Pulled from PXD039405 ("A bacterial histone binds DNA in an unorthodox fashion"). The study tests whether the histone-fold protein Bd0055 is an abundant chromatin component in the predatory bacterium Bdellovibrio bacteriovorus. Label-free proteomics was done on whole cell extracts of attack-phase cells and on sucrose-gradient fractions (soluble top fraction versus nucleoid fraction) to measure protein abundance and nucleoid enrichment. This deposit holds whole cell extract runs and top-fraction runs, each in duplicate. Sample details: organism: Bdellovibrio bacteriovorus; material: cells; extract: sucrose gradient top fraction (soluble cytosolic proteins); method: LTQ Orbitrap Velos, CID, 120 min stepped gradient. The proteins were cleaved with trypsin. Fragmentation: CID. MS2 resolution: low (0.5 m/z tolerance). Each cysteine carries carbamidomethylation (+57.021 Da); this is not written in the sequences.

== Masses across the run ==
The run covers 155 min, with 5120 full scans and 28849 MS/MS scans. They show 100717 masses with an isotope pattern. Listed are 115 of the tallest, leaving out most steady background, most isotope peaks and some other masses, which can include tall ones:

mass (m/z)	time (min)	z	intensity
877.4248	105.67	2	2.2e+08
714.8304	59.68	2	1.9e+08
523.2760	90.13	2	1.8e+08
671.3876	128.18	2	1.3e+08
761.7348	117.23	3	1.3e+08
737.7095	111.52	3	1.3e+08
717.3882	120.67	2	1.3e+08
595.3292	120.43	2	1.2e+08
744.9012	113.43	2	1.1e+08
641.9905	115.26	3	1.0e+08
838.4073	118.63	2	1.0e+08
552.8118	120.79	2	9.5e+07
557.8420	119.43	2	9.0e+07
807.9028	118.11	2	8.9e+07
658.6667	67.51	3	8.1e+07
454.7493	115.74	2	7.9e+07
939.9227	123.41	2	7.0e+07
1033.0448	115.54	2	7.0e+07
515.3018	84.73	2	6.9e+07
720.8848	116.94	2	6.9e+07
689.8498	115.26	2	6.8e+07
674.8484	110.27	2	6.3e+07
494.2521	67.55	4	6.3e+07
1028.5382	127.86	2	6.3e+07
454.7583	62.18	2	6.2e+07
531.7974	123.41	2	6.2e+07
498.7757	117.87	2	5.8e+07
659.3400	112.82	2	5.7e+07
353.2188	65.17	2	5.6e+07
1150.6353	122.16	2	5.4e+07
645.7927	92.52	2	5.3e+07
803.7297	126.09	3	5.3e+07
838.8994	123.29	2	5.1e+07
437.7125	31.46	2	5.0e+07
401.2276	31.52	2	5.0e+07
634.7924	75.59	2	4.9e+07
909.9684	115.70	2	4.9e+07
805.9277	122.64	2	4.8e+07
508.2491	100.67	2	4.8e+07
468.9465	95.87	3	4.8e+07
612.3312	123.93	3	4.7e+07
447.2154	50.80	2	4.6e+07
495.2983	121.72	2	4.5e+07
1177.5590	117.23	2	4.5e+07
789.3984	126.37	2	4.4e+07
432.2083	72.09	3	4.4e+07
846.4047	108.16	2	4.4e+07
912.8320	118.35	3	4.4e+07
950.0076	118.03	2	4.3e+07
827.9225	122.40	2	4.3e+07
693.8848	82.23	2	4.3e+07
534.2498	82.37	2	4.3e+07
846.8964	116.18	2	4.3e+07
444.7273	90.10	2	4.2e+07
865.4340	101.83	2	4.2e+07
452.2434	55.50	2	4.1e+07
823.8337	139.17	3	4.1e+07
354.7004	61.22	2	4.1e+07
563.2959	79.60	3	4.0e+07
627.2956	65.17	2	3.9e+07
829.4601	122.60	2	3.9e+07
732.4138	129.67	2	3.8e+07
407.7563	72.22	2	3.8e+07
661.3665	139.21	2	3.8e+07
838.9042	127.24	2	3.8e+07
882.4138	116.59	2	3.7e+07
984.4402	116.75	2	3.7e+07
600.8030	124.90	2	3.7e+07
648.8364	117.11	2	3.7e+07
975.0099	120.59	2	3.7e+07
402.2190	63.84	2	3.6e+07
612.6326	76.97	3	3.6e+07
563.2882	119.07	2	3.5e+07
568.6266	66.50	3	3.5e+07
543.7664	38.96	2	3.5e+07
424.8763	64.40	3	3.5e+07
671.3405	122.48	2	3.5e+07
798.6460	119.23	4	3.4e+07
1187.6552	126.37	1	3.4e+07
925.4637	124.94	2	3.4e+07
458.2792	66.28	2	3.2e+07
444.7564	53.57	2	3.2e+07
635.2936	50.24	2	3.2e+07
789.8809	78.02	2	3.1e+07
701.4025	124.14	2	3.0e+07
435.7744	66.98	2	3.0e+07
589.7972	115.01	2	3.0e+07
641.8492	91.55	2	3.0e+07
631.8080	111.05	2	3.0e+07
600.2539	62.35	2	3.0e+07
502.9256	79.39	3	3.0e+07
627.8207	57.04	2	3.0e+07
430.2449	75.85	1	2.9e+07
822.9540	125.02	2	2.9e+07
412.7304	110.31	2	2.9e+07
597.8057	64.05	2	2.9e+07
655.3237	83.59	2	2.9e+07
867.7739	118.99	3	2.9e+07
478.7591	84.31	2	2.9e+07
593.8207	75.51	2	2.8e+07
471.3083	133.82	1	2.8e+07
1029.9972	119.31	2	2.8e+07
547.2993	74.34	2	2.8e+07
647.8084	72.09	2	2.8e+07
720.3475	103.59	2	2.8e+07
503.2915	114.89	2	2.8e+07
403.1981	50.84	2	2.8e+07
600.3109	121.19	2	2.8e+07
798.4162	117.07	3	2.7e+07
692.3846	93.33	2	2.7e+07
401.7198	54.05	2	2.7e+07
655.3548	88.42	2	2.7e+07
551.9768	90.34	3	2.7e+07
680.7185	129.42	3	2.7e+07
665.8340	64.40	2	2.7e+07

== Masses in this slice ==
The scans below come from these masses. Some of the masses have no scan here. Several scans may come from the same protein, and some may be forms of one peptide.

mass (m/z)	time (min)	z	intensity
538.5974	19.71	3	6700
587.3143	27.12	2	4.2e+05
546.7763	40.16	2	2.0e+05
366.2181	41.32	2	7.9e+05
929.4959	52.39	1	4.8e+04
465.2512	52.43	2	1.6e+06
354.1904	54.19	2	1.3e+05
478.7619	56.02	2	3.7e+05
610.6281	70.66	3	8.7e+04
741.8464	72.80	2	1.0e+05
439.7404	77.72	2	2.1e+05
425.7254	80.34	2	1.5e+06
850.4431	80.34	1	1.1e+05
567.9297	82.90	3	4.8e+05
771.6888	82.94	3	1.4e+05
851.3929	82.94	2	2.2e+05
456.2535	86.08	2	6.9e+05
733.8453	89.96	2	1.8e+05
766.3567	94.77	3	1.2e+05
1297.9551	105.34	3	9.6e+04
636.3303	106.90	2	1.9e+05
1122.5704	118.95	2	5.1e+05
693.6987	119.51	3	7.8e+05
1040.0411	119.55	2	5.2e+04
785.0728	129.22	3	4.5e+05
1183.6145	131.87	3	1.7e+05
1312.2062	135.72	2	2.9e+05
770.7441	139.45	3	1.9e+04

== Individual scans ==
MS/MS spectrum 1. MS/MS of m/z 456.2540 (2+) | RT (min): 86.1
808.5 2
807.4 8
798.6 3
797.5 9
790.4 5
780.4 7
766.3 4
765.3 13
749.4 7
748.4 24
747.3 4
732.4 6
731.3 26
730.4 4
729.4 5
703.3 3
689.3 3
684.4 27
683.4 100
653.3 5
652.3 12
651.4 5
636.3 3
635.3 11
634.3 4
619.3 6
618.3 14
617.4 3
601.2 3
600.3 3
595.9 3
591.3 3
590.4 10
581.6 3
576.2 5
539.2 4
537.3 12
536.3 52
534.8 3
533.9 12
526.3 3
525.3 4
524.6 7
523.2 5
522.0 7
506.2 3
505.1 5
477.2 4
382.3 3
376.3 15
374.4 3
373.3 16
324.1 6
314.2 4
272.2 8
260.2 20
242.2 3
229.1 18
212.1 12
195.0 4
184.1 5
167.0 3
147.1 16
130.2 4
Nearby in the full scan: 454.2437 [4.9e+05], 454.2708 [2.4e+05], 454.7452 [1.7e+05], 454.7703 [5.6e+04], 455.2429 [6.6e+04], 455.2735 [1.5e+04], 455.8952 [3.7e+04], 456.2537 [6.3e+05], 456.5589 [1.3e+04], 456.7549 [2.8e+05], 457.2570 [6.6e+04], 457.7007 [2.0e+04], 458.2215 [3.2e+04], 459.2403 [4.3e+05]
Fragment assignments:
mz,ion
147.1,y1
260.2,y2
373.3,y3
536.3,y4
683.4,y5
797.5,y6
229.1,b2
376.3,b3
539.2,b4
652.3,b5
765.3,b6
130.2,y1-NH3
242.2,y2-H2O
780.4,y6-NH3
212.1,b2-NH3
634.3,b5-H2O
635.3,b5-NH3
748.4,b6-NH3
374.4,y3 isotope
537.3,y4 isotope
636.3,b5-NH3 isotope
653.3,b5 isotope
684.4,y5 isotope
749.4,b6-NH3 isotope
766.3,b6 isotope
798.6,y6 isotope
Assignment: NNFYLIK
Assignment confidence: 0.99
From: DUF2066 domain-containing protein (Bd2077, Q6MLD5)

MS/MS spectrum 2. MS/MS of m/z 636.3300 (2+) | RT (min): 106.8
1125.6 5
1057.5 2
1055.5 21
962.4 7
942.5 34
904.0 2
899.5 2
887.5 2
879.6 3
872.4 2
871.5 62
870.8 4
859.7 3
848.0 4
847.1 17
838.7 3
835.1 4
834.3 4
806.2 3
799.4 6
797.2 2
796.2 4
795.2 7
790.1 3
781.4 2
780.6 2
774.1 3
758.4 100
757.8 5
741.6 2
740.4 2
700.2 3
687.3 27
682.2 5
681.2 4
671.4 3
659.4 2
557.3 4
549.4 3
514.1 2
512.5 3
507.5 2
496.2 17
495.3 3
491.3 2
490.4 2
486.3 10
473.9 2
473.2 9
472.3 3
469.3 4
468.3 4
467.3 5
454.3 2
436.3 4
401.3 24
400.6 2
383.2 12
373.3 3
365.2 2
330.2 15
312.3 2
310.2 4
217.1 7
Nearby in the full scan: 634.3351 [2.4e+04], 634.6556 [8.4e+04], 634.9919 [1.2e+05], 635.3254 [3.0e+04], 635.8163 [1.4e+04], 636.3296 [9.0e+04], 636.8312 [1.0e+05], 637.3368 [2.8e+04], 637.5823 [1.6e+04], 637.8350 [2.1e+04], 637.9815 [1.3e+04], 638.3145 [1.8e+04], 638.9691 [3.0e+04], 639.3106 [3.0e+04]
Fragment assignments:
mz,ion
310.2,y2
473.2,y3
687.3,y5
758.4,y6
871.5,y7
436.3,y7++
942.5,y8
1055.5,y9
217.1,b2
330.2,b3
401.3,b4
799.4,b8
1125.6,b10
740.4,y6-H2O
383.2,b4-H2O
496.2,b5-H2O
781.4,b8-H2O
373.3,a4
486.3,a5
557.3,a6
872.4,y7 isotope
Assignment: SELAIADVYYK
Assignment confidence: 0.99
From: Competence protein ComL (comL, Q6MRG1)

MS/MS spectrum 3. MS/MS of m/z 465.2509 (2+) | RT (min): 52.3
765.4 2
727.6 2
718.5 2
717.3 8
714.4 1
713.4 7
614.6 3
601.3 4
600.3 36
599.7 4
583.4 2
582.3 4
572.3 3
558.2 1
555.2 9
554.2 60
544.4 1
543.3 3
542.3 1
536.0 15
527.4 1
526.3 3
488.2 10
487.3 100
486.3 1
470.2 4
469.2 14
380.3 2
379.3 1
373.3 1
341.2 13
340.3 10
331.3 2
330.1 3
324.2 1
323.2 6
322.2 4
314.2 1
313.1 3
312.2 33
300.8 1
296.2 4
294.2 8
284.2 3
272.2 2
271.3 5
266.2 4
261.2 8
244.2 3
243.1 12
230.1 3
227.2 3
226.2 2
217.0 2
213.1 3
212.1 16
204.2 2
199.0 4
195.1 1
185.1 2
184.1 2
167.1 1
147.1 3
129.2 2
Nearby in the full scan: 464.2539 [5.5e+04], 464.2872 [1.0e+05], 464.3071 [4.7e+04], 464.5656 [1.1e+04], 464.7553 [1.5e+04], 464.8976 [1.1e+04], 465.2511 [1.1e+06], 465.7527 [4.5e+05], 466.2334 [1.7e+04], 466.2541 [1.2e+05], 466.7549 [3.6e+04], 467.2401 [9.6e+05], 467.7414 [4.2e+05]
Fragment assignments:
mz,ion
147.1,y1
261.2,y2
487.3,y4
600.3,y5
713.4,y6
217.0,b2
330.1,b3
572.3,b5
243.1,y2-H2O
340.3,y3-H2O
341.2,y3-NH3
469.2,y4-H2O
582.3,y5-H2O
199.0,b2-H2O
312.2,b3-H2O
554.2,b5-H2O
488.2,y4 isotope
555.2,b5-H2O isotope
601.3,y5 isotope
714.4,y6 isotope
Assignment: ESILEPNK
Assignment confidence: 0.99
From: Cytochrome c oxidase subunit 2 (ctaC, Q6MR15)

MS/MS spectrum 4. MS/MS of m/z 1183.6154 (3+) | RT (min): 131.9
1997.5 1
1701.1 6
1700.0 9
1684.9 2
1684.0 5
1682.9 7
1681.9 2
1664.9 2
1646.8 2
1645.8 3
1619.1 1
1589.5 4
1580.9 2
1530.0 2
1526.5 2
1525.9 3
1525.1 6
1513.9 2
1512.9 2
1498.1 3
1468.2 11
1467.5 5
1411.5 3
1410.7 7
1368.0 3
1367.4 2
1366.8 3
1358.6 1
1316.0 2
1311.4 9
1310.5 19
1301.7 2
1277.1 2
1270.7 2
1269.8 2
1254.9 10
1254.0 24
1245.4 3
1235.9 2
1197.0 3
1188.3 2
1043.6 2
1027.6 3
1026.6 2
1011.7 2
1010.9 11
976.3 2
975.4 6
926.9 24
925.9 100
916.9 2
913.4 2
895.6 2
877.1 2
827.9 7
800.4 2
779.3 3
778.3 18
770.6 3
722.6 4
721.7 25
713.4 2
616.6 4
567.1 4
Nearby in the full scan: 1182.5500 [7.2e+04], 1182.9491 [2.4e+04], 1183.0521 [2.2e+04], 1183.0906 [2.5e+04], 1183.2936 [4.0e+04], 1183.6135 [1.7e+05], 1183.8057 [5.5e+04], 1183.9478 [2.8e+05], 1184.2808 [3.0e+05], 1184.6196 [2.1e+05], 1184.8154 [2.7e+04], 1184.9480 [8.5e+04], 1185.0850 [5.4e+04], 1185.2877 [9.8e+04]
Fragment assignments:
mz,ion
567.1,y9++
721.7,y12++
778.3,y13++
827.9,y14++
925.9,y16++
975.4,y17++
1010.9,y18++
1197.0,y21++
1254.0,y22++
1310.5,y23++
1366.8,y24++
1410.7,y25++
1525.1,y27++
1645.8,y29++
1043.6,b9
1530.0,b13
1700.0,b15
1027.6,y8-H2O
1269.8,b11-NH3
1681.9,b15-H2O
1682.9,b15-NH3
1270.7,b11-NH3 isotope
1684.0,b15-NH3 isotope
1701.1,b15 isotope
Assignment: QMLQDNSLLNENEAVPVVLPLVSWQDRVEGR
Assignment confidence: 0.99
From: DUF2066 domain-containing protein (Bd2077, Q6MLD5)

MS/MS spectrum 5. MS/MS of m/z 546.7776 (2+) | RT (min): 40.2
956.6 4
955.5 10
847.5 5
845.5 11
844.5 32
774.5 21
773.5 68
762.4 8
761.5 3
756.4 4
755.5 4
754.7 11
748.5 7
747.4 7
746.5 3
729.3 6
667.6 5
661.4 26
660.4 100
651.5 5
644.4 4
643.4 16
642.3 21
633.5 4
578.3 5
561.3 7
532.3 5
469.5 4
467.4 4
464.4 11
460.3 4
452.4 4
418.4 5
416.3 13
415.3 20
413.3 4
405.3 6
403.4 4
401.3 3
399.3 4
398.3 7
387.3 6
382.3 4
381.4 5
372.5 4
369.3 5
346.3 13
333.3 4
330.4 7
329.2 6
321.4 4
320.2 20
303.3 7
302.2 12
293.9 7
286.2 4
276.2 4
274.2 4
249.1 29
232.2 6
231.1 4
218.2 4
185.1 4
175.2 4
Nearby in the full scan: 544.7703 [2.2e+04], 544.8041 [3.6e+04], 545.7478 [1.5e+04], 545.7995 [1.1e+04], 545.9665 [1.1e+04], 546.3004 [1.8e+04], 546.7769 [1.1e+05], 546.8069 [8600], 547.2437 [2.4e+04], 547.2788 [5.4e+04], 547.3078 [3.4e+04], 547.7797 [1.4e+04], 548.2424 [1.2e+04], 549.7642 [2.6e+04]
Fragment assignments:
mz,ion
175.2,y1
232.2,y2
346.3,y3
532.3,y5
660.4,y6
773.5,y7
844.5,y8
249.1,b2
320.2,b3
561.3,b5
747.4,b7
329.2,y3-NH3
756.4,y7-NH3
464.4,y9-H2O++
231.1,b2-H2O
302.2,b3-H2O
729.3,b7-H2O
405.3,a4
415.3,b4-H2O or y4-H2O
642.3,b6-H2O or y6-H2O
661.4,y6 isotope
774.5,y7 isotope
845.5,y8 isotope
Assignment: M(+15.99)TALQVSNGR
Assignment confidence: 0.99
From: DUF2066 domain-containing protein (Bd2077, Q6MLD5)

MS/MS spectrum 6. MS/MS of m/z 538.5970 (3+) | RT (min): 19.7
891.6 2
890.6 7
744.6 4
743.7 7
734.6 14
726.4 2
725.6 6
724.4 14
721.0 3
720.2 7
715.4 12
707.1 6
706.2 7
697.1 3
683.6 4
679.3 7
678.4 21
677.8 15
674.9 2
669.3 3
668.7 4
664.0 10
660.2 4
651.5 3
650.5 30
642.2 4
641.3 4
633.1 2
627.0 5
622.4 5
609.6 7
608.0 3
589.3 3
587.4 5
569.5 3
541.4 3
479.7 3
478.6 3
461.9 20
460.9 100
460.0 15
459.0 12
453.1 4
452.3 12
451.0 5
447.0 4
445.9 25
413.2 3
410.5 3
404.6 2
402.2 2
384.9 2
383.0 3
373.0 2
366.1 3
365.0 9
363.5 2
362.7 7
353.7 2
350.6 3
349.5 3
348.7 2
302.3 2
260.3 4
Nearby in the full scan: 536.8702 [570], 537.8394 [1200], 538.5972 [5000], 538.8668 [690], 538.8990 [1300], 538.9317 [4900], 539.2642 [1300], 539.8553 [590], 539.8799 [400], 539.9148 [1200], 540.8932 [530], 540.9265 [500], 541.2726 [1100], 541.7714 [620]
Fragment assignments: none made
Assignment: none found

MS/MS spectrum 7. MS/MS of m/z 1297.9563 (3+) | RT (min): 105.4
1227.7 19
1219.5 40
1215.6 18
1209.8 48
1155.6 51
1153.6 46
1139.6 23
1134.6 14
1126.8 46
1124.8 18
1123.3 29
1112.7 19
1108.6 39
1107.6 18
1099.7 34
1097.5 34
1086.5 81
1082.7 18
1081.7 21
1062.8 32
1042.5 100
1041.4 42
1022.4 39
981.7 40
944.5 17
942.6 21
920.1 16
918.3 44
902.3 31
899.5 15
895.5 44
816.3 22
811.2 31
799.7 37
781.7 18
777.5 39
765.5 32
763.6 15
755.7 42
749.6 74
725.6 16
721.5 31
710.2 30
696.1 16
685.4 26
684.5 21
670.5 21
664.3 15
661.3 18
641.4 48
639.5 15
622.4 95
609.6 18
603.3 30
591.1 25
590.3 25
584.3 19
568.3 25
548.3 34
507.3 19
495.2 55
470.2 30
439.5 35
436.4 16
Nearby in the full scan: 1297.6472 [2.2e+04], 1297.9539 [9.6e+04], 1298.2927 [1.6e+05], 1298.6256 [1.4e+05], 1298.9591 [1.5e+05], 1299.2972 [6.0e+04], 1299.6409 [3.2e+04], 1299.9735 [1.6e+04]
Fragment assignments: none made
Assignment: no peptide assigned

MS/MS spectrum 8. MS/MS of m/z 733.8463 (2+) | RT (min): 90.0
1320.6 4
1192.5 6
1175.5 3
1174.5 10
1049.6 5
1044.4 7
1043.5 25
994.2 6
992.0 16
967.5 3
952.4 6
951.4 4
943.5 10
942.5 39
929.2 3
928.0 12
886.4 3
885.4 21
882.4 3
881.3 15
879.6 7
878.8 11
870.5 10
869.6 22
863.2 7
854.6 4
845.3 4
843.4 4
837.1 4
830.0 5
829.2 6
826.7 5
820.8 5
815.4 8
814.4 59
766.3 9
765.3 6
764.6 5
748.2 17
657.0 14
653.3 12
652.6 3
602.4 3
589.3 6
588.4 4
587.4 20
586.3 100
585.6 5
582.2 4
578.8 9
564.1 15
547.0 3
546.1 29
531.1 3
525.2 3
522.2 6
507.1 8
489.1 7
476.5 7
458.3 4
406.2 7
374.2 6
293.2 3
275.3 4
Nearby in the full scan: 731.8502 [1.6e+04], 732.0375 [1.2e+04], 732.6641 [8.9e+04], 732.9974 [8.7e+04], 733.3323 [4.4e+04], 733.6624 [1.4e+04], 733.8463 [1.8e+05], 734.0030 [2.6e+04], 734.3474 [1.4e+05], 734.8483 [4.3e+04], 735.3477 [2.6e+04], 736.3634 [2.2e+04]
Fragment assignments:
mz,ion
374.2,y3
489.1,y4
586.3,y5
814.4,y7
885.4,y8
942.5,y9
1043.5,y10
522.2,y10++
1174.5,y11
293.2,b2
525.2,b4
582.2,b5
653.3,b6
766.3,b7
881.3,b8
1192.5,b11
578.8,y11-H2O++
406.2,b3-H2O
507.1,b4-H2O
564.1,b5-H2O
748.2,b7-H2O
587.4,y5 isotope
815.4,y7 isotope
882.4,b8 isotope
886.4,y8 isotope
943.5,y9 isotope
1044.4,y10 isotope
1175.5,y11 isotope
Assignment: EYMTGALDPDVQK
Assignment confidence: 0.99
From: Glutamyl-tRNA(Gln) amidotransferase subunit A (gatA, Q6MRL7)

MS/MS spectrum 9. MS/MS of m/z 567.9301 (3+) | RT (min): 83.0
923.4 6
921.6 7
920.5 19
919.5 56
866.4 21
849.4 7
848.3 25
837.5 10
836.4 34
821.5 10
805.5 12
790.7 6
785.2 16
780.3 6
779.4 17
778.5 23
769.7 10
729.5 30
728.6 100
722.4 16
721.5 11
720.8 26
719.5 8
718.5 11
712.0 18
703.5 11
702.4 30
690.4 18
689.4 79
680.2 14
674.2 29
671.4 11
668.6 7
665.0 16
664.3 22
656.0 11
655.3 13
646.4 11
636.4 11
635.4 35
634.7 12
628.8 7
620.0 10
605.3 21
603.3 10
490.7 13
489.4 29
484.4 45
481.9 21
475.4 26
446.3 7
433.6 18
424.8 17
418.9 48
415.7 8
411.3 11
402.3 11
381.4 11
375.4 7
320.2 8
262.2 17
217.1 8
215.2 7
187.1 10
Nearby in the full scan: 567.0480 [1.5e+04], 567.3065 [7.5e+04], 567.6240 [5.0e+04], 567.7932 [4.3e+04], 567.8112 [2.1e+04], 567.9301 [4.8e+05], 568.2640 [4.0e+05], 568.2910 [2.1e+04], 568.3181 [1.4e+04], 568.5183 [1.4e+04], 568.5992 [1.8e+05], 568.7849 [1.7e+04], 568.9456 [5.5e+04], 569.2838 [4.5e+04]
Fragment assignments:
mz,ion
262.2,y2
375.4,y3
446.3,y4
689.4,y6
836.4,y7
418.9,y7++
923.4,y8
490.7,y9++
635.4,b5
722.4,b6
866.4,b8
628.8,b11++
664.3,b12++
720.8,b13++
778.5,b14++
671.4,y6-H2O
848.3,b8-H2O
424.8,b8-H2O++
655.3,b12-H2O++
712.0,b13-H2O++
636.4,b5 isotope
690.4,y6 isotope
837.5,y7 isotope
849.4,b8-H2O isotope
Assignment: RFDTDSGSFENAIDK
Assignment confidence: 0.99
From: DUF2066 domain-containing protein (Bd2077, Q6MLD5)

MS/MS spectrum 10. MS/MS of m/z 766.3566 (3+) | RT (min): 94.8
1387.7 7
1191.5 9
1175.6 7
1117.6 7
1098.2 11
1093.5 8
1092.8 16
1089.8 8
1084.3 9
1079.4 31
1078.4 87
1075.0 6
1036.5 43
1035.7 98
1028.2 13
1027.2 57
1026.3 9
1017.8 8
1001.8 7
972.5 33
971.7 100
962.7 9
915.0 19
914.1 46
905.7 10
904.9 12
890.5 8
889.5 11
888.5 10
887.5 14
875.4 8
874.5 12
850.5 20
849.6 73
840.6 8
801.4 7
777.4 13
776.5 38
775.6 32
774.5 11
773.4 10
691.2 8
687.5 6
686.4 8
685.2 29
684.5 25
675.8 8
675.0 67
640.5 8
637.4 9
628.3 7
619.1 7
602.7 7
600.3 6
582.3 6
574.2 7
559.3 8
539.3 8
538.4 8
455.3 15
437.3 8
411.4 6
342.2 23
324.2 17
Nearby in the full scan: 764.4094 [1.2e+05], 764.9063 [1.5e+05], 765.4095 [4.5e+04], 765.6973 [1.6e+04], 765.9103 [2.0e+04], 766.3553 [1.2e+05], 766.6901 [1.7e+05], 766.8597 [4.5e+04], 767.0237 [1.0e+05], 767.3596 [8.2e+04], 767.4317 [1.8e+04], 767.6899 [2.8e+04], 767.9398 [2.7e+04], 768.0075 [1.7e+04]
Fragment assignments:
mz,ion
773.4,y7
874.5,y8
1117.6,y10
559.3,y10++
602.7,y11++
675.0,y13++
775.6,y15++
849.6,y16++
914.1,y17++
971.7,y18++
1035.7,y19++
1092.8,y20++
600.3,b5
1093.5,b10
1026.3,b19++
637.4,y12-H2O++
840.6,y16-H2O++
904.9,y17-H2O++
801.4,b7-NH3
538.4,b10-H2O++
1017.8,b19-H2O++ or b19-NH3++
875.4,y8 isotope
Assignment: LNQDEFAMGSSNETSFHGVVK
Assignment confidence: 0.99
From: Glutamyl-tRNA(Gln) amidotransferase subunit A (gatA, Q6MRL7)

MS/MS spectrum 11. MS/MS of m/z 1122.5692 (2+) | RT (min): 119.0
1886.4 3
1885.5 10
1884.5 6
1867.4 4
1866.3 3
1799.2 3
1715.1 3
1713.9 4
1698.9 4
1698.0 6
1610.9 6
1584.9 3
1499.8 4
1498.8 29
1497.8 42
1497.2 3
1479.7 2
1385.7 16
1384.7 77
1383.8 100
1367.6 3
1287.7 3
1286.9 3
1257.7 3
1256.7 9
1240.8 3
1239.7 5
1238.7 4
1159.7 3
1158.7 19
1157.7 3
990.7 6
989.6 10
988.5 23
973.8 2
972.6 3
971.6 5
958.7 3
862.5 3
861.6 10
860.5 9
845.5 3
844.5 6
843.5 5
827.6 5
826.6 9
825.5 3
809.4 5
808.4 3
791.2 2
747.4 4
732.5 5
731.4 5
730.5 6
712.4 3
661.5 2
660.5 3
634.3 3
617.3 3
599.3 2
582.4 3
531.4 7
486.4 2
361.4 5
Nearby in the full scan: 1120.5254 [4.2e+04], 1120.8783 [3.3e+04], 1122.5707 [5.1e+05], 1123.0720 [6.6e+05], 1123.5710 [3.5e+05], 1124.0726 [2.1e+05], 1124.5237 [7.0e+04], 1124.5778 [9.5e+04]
Fragment assignments:
mz,ion
361.4,y3
531.4,y5
660.5,y6
731.4,y7
860.5,y8
988.5,y9
1158.7,y11
1383.8,y13
1497.8,y14
1610.9,y15
1698.0,y16
634.3,b6
747.4,b7
861.6,b8
958.7,b9
1157.7,b11
1256.7,b12
1584.9,b15
1713.9,b16
971.6,y9-NH3
1479.7,y14-H2O
617.3,b6-NH3
730.5,b7-NH3
844.5,b8-NH3
1238.7,b12-H2O
1239.7,b12-NH3
845.5,b8-NH3 isotope
862.5,b8 isotope
972.6,y9-NH3 isotope
989.6,y9 isotope
1159.7,y11 isotope
1240.8,b12-NH3 isotope
1257.7,b12 isotope
1498.8,y14 isotope
1698.9,y16 isotope
Assignment: LNAFTSLNPQAVQEAEAVDAR
Assignment confidence: 0.99
From: Glutamyl-tRNA(Gln) amidotransferase subunit A (gatA, Q6MRL7)

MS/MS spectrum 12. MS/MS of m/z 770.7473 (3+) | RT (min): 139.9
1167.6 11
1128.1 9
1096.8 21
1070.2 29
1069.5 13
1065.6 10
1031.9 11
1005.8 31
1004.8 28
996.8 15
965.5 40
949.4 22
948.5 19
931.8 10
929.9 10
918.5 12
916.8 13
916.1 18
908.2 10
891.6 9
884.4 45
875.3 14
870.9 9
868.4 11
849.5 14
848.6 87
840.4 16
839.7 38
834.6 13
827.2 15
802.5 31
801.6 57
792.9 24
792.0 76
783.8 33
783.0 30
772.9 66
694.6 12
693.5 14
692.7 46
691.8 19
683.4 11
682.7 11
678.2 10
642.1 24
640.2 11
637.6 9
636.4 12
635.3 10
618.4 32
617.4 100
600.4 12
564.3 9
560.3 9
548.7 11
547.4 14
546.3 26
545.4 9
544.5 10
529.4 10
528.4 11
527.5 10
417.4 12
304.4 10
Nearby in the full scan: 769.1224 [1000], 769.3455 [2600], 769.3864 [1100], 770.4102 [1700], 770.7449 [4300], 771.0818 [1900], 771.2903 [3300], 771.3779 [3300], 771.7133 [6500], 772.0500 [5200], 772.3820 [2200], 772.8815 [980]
Fragment assignments: none made
Assignment: not identified

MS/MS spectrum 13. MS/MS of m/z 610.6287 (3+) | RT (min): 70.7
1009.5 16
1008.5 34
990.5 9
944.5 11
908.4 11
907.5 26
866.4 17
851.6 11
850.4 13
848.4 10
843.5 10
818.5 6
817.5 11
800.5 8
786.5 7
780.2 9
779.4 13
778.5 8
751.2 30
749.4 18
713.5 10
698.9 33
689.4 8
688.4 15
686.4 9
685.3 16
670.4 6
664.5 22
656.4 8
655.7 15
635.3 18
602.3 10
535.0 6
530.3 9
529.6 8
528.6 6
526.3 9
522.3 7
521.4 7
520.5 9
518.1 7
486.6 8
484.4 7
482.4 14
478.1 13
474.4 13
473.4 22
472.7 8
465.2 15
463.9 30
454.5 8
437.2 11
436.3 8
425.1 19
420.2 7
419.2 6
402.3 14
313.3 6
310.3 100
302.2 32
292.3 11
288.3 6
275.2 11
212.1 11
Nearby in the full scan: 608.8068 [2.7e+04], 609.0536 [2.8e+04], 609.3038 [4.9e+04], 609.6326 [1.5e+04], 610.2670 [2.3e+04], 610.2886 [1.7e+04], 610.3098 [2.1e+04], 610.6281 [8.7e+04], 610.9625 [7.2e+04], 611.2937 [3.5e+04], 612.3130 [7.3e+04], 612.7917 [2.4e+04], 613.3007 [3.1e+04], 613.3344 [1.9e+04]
Relative to scan 9, this peptide measures about 128.10 Da heavier. Recurring here: that scan's b5, b8, b12++ and b14++. Shifted by that mass: that scan's y6 to 817.5 (y7 here).
Fragment assignments:
mz,ion
275.2,y2
688.4,y6
817.5,y7
526.3,y9++
419.2,b3
635.3,b5
779.4,b7
866.4,b8
664.5,b12++
778.5,b14++
670.4,y6-H2O
689.4,y6 isotope
818.5,y7 isotope
Assignment: RFDTDSGSFENAIDKK
Assignment confidence: 0.99
From: DUF2066 domain-containing protein (Bd2077, Q6MLD5)

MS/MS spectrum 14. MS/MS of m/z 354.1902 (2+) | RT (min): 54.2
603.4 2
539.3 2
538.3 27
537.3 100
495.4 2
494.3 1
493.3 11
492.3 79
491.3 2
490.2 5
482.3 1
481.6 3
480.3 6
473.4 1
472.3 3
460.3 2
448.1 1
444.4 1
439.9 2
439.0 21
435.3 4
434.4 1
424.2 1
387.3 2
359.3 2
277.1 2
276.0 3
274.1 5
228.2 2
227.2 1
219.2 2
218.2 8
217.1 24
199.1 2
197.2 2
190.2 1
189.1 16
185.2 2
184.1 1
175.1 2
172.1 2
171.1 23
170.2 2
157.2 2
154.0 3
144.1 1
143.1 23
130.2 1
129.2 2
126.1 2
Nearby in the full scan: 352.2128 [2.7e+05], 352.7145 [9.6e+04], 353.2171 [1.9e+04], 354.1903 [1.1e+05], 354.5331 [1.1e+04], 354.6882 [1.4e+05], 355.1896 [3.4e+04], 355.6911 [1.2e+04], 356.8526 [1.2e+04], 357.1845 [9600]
Fragment assignments: none made
Assignment: no peptide assigned

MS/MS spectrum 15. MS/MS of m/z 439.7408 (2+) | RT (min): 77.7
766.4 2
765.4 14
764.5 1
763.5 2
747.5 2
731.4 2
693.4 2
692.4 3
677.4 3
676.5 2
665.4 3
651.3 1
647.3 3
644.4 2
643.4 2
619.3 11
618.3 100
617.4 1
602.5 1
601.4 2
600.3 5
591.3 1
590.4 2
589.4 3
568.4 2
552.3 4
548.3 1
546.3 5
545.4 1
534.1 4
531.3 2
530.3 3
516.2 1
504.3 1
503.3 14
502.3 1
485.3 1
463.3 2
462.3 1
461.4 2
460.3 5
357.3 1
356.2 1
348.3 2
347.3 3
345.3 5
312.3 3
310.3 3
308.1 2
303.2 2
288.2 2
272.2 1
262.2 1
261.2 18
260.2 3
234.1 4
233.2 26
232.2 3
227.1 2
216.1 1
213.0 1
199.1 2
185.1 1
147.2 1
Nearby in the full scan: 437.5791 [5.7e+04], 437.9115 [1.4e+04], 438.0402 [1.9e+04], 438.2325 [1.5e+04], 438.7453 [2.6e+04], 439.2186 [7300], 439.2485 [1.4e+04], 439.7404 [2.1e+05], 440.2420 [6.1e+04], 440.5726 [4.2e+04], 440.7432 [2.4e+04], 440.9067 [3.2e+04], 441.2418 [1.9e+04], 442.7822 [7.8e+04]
Fragment assignments:
mz,ion
232.2,y2
345.3,y3
503.3,y5
618.3,y6
765.4,y7
261.2,b2
463.3,b4
647.3,b6
600.3,y6-H2O
233.2,a2
504.3,y5 isotope
619.3,y6 isotope
766.4,y7 isotope
Assignment: IFDSALGR
Assignment confidence: 0.65
Other contenders: LFGTDGIR (prob. 0.35)
From: Competence protein ComL (comL, Q6MRG1), if the peptide is right

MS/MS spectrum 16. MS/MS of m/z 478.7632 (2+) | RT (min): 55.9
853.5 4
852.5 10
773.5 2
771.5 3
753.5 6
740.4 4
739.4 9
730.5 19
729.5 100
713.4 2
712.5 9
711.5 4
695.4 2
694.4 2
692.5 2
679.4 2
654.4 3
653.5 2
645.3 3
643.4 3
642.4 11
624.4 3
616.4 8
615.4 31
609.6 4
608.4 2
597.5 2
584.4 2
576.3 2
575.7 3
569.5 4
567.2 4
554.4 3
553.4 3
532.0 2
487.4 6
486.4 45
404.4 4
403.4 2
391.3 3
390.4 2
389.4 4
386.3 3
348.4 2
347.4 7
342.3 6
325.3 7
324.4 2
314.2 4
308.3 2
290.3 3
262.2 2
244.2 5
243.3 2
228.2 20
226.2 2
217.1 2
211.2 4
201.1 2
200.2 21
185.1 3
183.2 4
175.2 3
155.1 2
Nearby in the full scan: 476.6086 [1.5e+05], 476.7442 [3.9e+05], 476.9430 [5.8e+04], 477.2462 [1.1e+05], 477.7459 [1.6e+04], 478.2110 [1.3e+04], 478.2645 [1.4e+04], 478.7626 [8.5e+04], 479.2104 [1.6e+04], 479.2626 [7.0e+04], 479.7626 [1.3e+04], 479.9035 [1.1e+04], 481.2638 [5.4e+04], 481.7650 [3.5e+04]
Fragment assignments:
mz,ion
175.2,y1
389.4,y3
486.4,y4
615.4,y5
729.5,y6
228.2,b2
342.3,b3
597.5,y5-H2O
711.5,y6-H2O
712.5,y6-NH3
211.2,b2-NH3
325.3,b3-NH3
200.2,a2
314.2,a3
487.4,y4 isotope
616.4,y5 isotope
713.4,y6-NH3 isotope
730.5,y6 isotope
Assignment: NLNEPTLR
Assignment confidence: 0.95
From: Uncharacterized protein (Bd1096, Q6MNY0)

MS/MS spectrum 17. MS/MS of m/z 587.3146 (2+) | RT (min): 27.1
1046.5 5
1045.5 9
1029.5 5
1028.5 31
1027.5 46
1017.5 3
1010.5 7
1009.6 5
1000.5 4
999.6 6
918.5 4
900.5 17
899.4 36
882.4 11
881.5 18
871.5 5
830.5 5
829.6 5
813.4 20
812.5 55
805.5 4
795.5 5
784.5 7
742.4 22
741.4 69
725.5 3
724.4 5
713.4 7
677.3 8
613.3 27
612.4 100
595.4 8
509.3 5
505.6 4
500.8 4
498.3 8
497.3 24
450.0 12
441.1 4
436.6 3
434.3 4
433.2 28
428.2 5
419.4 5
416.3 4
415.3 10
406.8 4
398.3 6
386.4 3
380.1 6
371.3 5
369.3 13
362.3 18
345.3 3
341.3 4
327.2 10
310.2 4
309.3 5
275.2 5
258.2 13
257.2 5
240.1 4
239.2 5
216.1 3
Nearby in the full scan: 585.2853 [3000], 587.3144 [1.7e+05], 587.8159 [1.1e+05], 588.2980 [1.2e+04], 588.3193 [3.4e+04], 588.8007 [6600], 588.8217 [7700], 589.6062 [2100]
Fragment assignments:
mz,ion
275.2,y2
362.3,y3
433.2,y4
677.3,y6
805.5,y7
918.5,y8
1017.5,y9
509.3,y9++
369.3,b3
497.3,b4
612.4,b5
741.4,b6
812.5,b7
899.4,b8
1027.5,b9
257.2,y2-H2O
258.2,y2-NH3
345.3,y3-NH3
415.3,y4-H2O
239.2,b2-NH3
595.4,b5-NH3
724.4,b6-NH3
881.5,b8-H2O
1009.6,b9-H2O
1010.5,b9-NH3
341.3,a3
713.4,a6
784.5,a7
871.5,a8
434.3,y4 isotope
498.3,b4 isotope
613.3,b5 isotope
742.4,b6 isotope
813.4,b7 isotope
1028.5,b9 isotope
Assignment: RVIQDEASQK
Assignment confidence: 0.99
From: DUF2066 domain-containing protein (Bd2077, Q6MLD5)

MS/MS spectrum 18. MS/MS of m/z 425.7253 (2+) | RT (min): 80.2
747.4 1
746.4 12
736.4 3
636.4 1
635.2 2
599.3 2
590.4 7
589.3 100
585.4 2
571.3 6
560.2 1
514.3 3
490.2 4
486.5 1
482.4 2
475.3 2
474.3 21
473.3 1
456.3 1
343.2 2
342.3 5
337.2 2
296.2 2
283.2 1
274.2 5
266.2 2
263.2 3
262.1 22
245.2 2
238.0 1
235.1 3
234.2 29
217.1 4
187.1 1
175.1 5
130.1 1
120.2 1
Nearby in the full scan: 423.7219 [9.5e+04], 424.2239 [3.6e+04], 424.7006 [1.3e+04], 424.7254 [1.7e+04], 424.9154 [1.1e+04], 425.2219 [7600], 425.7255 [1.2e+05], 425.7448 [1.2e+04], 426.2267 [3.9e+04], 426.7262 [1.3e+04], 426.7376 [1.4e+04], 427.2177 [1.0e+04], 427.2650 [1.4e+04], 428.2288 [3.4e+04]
Fragment assignments:
mz,ion
175.1,y1
274.2,y2
474.3,y4
589.3,y5
736.4,y6
262.1,b2
490.2,b4
571.3,y5-H2O
245.2,b2-NH3
234.2,a2
475.3,y4 isotope
590.4,y5 isotope
Assignment: NFDLSVR
Assignment confidence: 0.90

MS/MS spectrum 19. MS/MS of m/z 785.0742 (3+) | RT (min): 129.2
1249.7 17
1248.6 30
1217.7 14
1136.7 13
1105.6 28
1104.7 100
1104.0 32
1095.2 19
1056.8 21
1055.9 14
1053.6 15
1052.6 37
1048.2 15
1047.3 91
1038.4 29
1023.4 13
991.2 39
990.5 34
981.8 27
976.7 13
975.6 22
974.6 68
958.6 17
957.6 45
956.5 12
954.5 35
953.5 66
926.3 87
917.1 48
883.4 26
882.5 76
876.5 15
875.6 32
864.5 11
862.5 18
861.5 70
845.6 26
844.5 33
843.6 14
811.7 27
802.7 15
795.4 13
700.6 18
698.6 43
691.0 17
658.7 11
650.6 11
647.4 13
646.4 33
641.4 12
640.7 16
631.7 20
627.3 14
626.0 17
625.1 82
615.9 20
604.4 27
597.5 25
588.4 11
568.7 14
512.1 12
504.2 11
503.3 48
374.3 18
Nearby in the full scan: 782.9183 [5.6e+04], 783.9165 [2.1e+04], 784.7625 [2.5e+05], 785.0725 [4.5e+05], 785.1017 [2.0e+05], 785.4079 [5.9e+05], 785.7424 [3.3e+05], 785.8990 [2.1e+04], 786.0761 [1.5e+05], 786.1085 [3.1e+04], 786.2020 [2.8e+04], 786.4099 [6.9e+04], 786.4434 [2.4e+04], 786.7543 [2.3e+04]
Fragment assignments:
mz,ion
374.3,y3
503.3,y4
604.4,y5
861.5,y7
974.6,y8
1217.7,y11
1023.4,b9
1136.7,b10
568.7,b10++
597.5,b11++
640.7,b12++
811.7,b15++
875.6,b16++
926.3,b17++
990.5,b18++
1047.3,b19++
1104.0,b20++
956.5,y8-H2O
646.4,b6-H2O
588.4,b11-H2O++
917.1,b17-H2O++
1095.2,b20-H2O++
504.2,y4 isotope
862.5,y7 isotope
975.6,y8 isotope
Assignment: HQSPTLPDFLGSVLEQTELNK
Assignment confidence: 0.99
From: Uncharacterized protein (Bd1096, Q6MNY0)

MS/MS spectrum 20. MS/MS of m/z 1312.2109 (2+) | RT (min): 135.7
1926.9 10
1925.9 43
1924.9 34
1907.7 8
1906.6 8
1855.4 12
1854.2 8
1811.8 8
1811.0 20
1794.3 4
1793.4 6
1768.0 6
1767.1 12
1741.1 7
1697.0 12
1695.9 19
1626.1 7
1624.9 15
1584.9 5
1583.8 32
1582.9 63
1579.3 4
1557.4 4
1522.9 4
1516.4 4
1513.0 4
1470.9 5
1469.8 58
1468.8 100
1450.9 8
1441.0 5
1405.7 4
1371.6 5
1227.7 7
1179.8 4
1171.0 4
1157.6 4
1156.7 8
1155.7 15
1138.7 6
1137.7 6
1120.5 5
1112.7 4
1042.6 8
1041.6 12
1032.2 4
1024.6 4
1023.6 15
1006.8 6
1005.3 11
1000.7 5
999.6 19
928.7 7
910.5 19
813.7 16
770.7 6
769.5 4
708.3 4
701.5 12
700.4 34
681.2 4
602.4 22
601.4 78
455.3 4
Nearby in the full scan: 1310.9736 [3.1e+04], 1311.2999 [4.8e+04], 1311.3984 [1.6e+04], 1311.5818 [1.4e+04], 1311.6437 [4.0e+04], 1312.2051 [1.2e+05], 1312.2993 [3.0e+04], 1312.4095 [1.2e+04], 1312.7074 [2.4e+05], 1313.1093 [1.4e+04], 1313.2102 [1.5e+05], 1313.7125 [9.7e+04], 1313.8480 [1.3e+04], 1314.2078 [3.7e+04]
Fragment assignments:
mz,ion
601.4,y5
700.4,y6
813.7,y7
999.6,y8
1112.7,y9
1227.7,y10
1371.6,y12
1468.8,y13
1582.9,y14
1695.9,y15
1767.1,y16
1924.9,y18
770.7,b8
928.7,b10
1041.6,b11
1155.7,b12
1624.9,b17
1811.0,b18
1450.9,y13-H2O
910.5,b10-H2O
1023.6,b11-H2O
1137.7,b12-H2O
602.4,y5 isotope
701.5,y6 isotope
1000.7,y8 isotope
1042.6,b11 isotope
1156.7,b12 isotope
1469.8,y13 isotope
1583.8,y14 isotope
1697.0,y15 isotope
1768.0,y16 isotope
1811.8,b18 isotope
1925.9,y18 isotope
Assignment: ALSVLSQASALNPGSDLWIVPDLEK
Assignment confidence: 0.99
From: Uncharacterized protein (Bd1096, Q6MNY0)

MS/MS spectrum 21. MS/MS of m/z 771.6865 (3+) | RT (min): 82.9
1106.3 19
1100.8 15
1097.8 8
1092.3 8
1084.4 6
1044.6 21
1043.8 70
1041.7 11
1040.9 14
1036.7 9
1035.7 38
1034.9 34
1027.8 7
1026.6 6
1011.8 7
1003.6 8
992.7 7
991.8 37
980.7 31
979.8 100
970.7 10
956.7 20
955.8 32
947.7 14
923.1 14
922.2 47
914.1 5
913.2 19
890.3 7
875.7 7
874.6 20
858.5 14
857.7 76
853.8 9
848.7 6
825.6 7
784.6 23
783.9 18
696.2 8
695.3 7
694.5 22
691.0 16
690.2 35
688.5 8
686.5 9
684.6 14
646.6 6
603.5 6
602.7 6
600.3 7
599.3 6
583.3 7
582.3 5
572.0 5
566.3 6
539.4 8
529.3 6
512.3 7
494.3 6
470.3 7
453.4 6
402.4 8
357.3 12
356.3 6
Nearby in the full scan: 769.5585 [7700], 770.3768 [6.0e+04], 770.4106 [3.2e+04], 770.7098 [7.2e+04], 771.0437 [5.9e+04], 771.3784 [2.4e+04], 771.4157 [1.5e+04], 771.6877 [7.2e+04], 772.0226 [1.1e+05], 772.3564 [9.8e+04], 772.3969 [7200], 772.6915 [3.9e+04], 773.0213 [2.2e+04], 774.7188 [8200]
Compared with scan 10, the neutral mass is about 15.99 Da heavier. Recurring here: that scan's b5, y8 and y11++. Shifted by that mass, divided by the ion's charge: scan 10's y15++ to 783.9, y16++ to 857.7, y17++ to 922.2, y18++ to 979.8, y19++ to 1043.8.
Fragment assignments:
mz,ion
539.4,y5
686.5,y6
874.6,y8
1003.6,y9
602.7,y11++
783.9,y15++
857.7,y16++
922.2,y17++
979.8,y18++
1043.8,y19++
696.2,y19+++
1100.8,y20++
356.3,b3
600.3,b5
1034.9,b19++
582.3,b5-H2O
583.3,b5-NH3
875.7,y8 isotope
Assignment: LNQDEFAM(+15.99)GSSNETSFHGVVK
Assignment confidence: 0.99
From: Glutamyl-tRNA(Gln) amidotransferase subunit A (gatA, Q6MRL7)

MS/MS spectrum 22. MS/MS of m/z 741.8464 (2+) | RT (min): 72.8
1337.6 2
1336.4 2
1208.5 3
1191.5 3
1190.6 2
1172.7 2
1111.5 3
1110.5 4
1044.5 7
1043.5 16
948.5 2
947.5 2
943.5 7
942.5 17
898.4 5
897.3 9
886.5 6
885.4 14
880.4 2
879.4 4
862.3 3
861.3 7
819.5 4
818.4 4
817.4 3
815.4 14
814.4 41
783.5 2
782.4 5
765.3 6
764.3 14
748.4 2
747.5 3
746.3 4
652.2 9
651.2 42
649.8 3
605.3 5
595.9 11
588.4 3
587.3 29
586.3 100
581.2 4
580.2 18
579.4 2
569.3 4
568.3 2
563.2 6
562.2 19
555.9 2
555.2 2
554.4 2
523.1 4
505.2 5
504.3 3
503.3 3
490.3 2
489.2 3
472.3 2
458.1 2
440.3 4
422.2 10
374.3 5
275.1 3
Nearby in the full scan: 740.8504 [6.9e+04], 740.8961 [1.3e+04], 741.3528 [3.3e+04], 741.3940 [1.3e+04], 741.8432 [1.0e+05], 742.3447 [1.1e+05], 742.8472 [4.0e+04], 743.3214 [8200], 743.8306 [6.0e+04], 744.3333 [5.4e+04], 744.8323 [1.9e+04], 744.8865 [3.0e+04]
Against scan 8, the neutral mass is about 16.00 Da heavier. Recurring here: that scan's y3, y4, y5, y7, y8, y9 and y10. Shifted by that mass: that scan's b7 to 782.4, b8 to 897.3, b11 to 1208.5, y11 to 1190.6.
Fragment assignments:
mz,ion
374.3,y3
489.2,y4
586.3,y5
814.4,y7
885.4,y8
942.5,y9
1043.5,y10
1190.6,y11
595.9,y11++
440.3,b3
782.4,b7
897.3,b8
1208.5,b11
472.3,y4-NH3
568.3,y5-H2O
569.3,y5-NH3
1172.7,y11-H2O
422.2,b3-H2O
523.1,b4-H2O
580.2,b5-H2O
651.2,b6-H2O
764.3,b7-H2O
879.4,b8-H2O
587.3,y5 isotope
652.2,b6-H2O isotope
765.3,b7-H2O isotope
783.5,b7 isotope
815.4,y7 isotope
880.4,b8-H2O isotope
886.5,y8 isotope
898.4,b8 isotope
943.5,y9 isotope
1044.5,y10 isotope
Assignment: EYM(+15.99)TGALDPDVQK
Assignment confidence: 0.99
From: Glutamyl-tRNA(Gln) amidotransferase subunit A (gatA, Q6MRL7)

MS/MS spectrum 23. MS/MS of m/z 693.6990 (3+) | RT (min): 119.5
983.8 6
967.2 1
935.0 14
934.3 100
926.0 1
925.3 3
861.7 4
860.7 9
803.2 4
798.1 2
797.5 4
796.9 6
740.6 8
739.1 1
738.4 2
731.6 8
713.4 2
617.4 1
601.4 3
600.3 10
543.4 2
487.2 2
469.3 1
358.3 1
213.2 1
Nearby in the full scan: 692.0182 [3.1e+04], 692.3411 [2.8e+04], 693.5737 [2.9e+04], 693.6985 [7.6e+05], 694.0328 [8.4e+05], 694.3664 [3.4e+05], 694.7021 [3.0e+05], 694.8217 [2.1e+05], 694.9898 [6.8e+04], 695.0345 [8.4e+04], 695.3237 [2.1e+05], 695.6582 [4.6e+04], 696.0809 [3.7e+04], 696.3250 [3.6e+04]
Relative to scan 3, the neutral mass is about 1149.59 Da heavier. Recurring here: scan 3's y4, y5 and y6.
Fragment assignments:
mz,ion
487.2,y4
600.3,y5
713.4,y6
803.2,y13++
860.7,y14++
934.3,y15++
983.8,y16++
740.6,b12++
796.9,b13++
731.6,b12-H2O++
601.4,y5 isotope
Assignment: IVFDENYIRESILEPNK
Assignment confidence: 0.99
From: Cytochrome c oxidase subunit 2 (ctaC, Q6MR15)

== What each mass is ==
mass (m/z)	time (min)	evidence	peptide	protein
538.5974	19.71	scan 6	unknown	-
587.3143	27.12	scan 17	RVIQDEASQK	DUF2066 domain-containing protein (Q6MLD5)
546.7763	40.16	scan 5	M(+15.99)TALQVSNGR	DUF2066 domain-containing protein (Q6MLD5)
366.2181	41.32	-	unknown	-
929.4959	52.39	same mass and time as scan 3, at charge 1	ESILEPNK	ctaC
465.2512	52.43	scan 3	ESILEPNK	ctaC
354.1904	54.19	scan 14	unknown	-
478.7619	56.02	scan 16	NLNEPTLR	Uncharacterized protein (Q6MNY0)
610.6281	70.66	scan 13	RFDTDSGSFENAIDKK	DUF2066 domain-containing protein (Q6MLD5)
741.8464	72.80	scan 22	EYM(+15.99)TGALDPDVQK	gatA
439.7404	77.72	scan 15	IFDSALGR (uncertain)	comL, if the peptide is right
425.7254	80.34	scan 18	NFDLSVR	-
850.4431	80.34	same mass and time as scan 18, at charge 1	NFDLSVR	-
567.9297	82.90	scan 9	RFDTDSGSFENAIDK	DUF2066 domain-containing protein (Q6MLD5)
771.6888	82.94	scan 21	LNQDEFAM(+15.99)GSSNETSFHGVVK	gatA
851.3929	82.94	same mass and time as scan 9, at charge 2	RFDTDSGSFENAIDK	DUF2066 domain-containing protein (Q6MLD5)
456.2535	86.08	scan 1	NNFYLIK	DUF2066 domain-containing protein (Q6MLD5)
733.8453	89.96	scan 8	EYMTGALDPDVQK	gatA
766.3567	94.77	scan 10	LNQDEFAMGSSNETSFHGVVK	gatA
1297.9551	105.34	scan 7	unknown	-
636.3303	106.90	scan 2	SELAIADVYYK	comL
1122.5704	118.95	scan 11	LNAFTSLNPQAVQEAEAVDAR	gatA
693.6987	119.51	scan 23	IVFDENYIRESILEPNK	ctaC
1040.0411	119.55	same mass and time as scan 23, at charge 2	IVFDENYIRESILEPNK	ctaC
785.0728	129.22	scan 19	HQSPTLPDFLGSVLEQTELNK	Uncharacterized protein (Q6MNY0)
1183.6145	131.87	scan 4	QMLQDNSLLNENEAVPVVLPLVSWQDRVEGR	DUF2066 domain-containing protein (Q6MLD5)
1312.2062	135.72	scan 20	ALSVLSQASALNPGSDLWIVPDLEK	Uncharacterized protein (Q6MNY0)
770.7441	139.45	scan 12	unknown	-

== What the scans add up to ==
- Scans 1, 4, 5, 9, 13 and 17: 6 peptides of DUF2066 domain-containing protein (Bd2077, Q6MLD5). These scans cover residues 45-54, 118-148, 182-188, 245-254 and 262-277 of its 390 residues.
- Scans 3 and 23: 2 peptides of Cytochrome c oxidase subunit 2 (ctaC, Q6MR15). These scans cover residues 268-284 of its 318 residues.
- Scans 8, 10, 11, 21 and 22: 3 peptides of Glutamyl-tRNA(Gln) amidotransferase subunit A (gatA, Q6MRL7). These scans cover residues 40-60, 121-141 and 265-277 of its 490 residues.
- Scans 16, 19 and 20: 3 peptides of Uncharacterized protein (Bd1096, Q6MNY0). These scans cover residues 2-26, 47-67 and 113-120 of its 150 residues.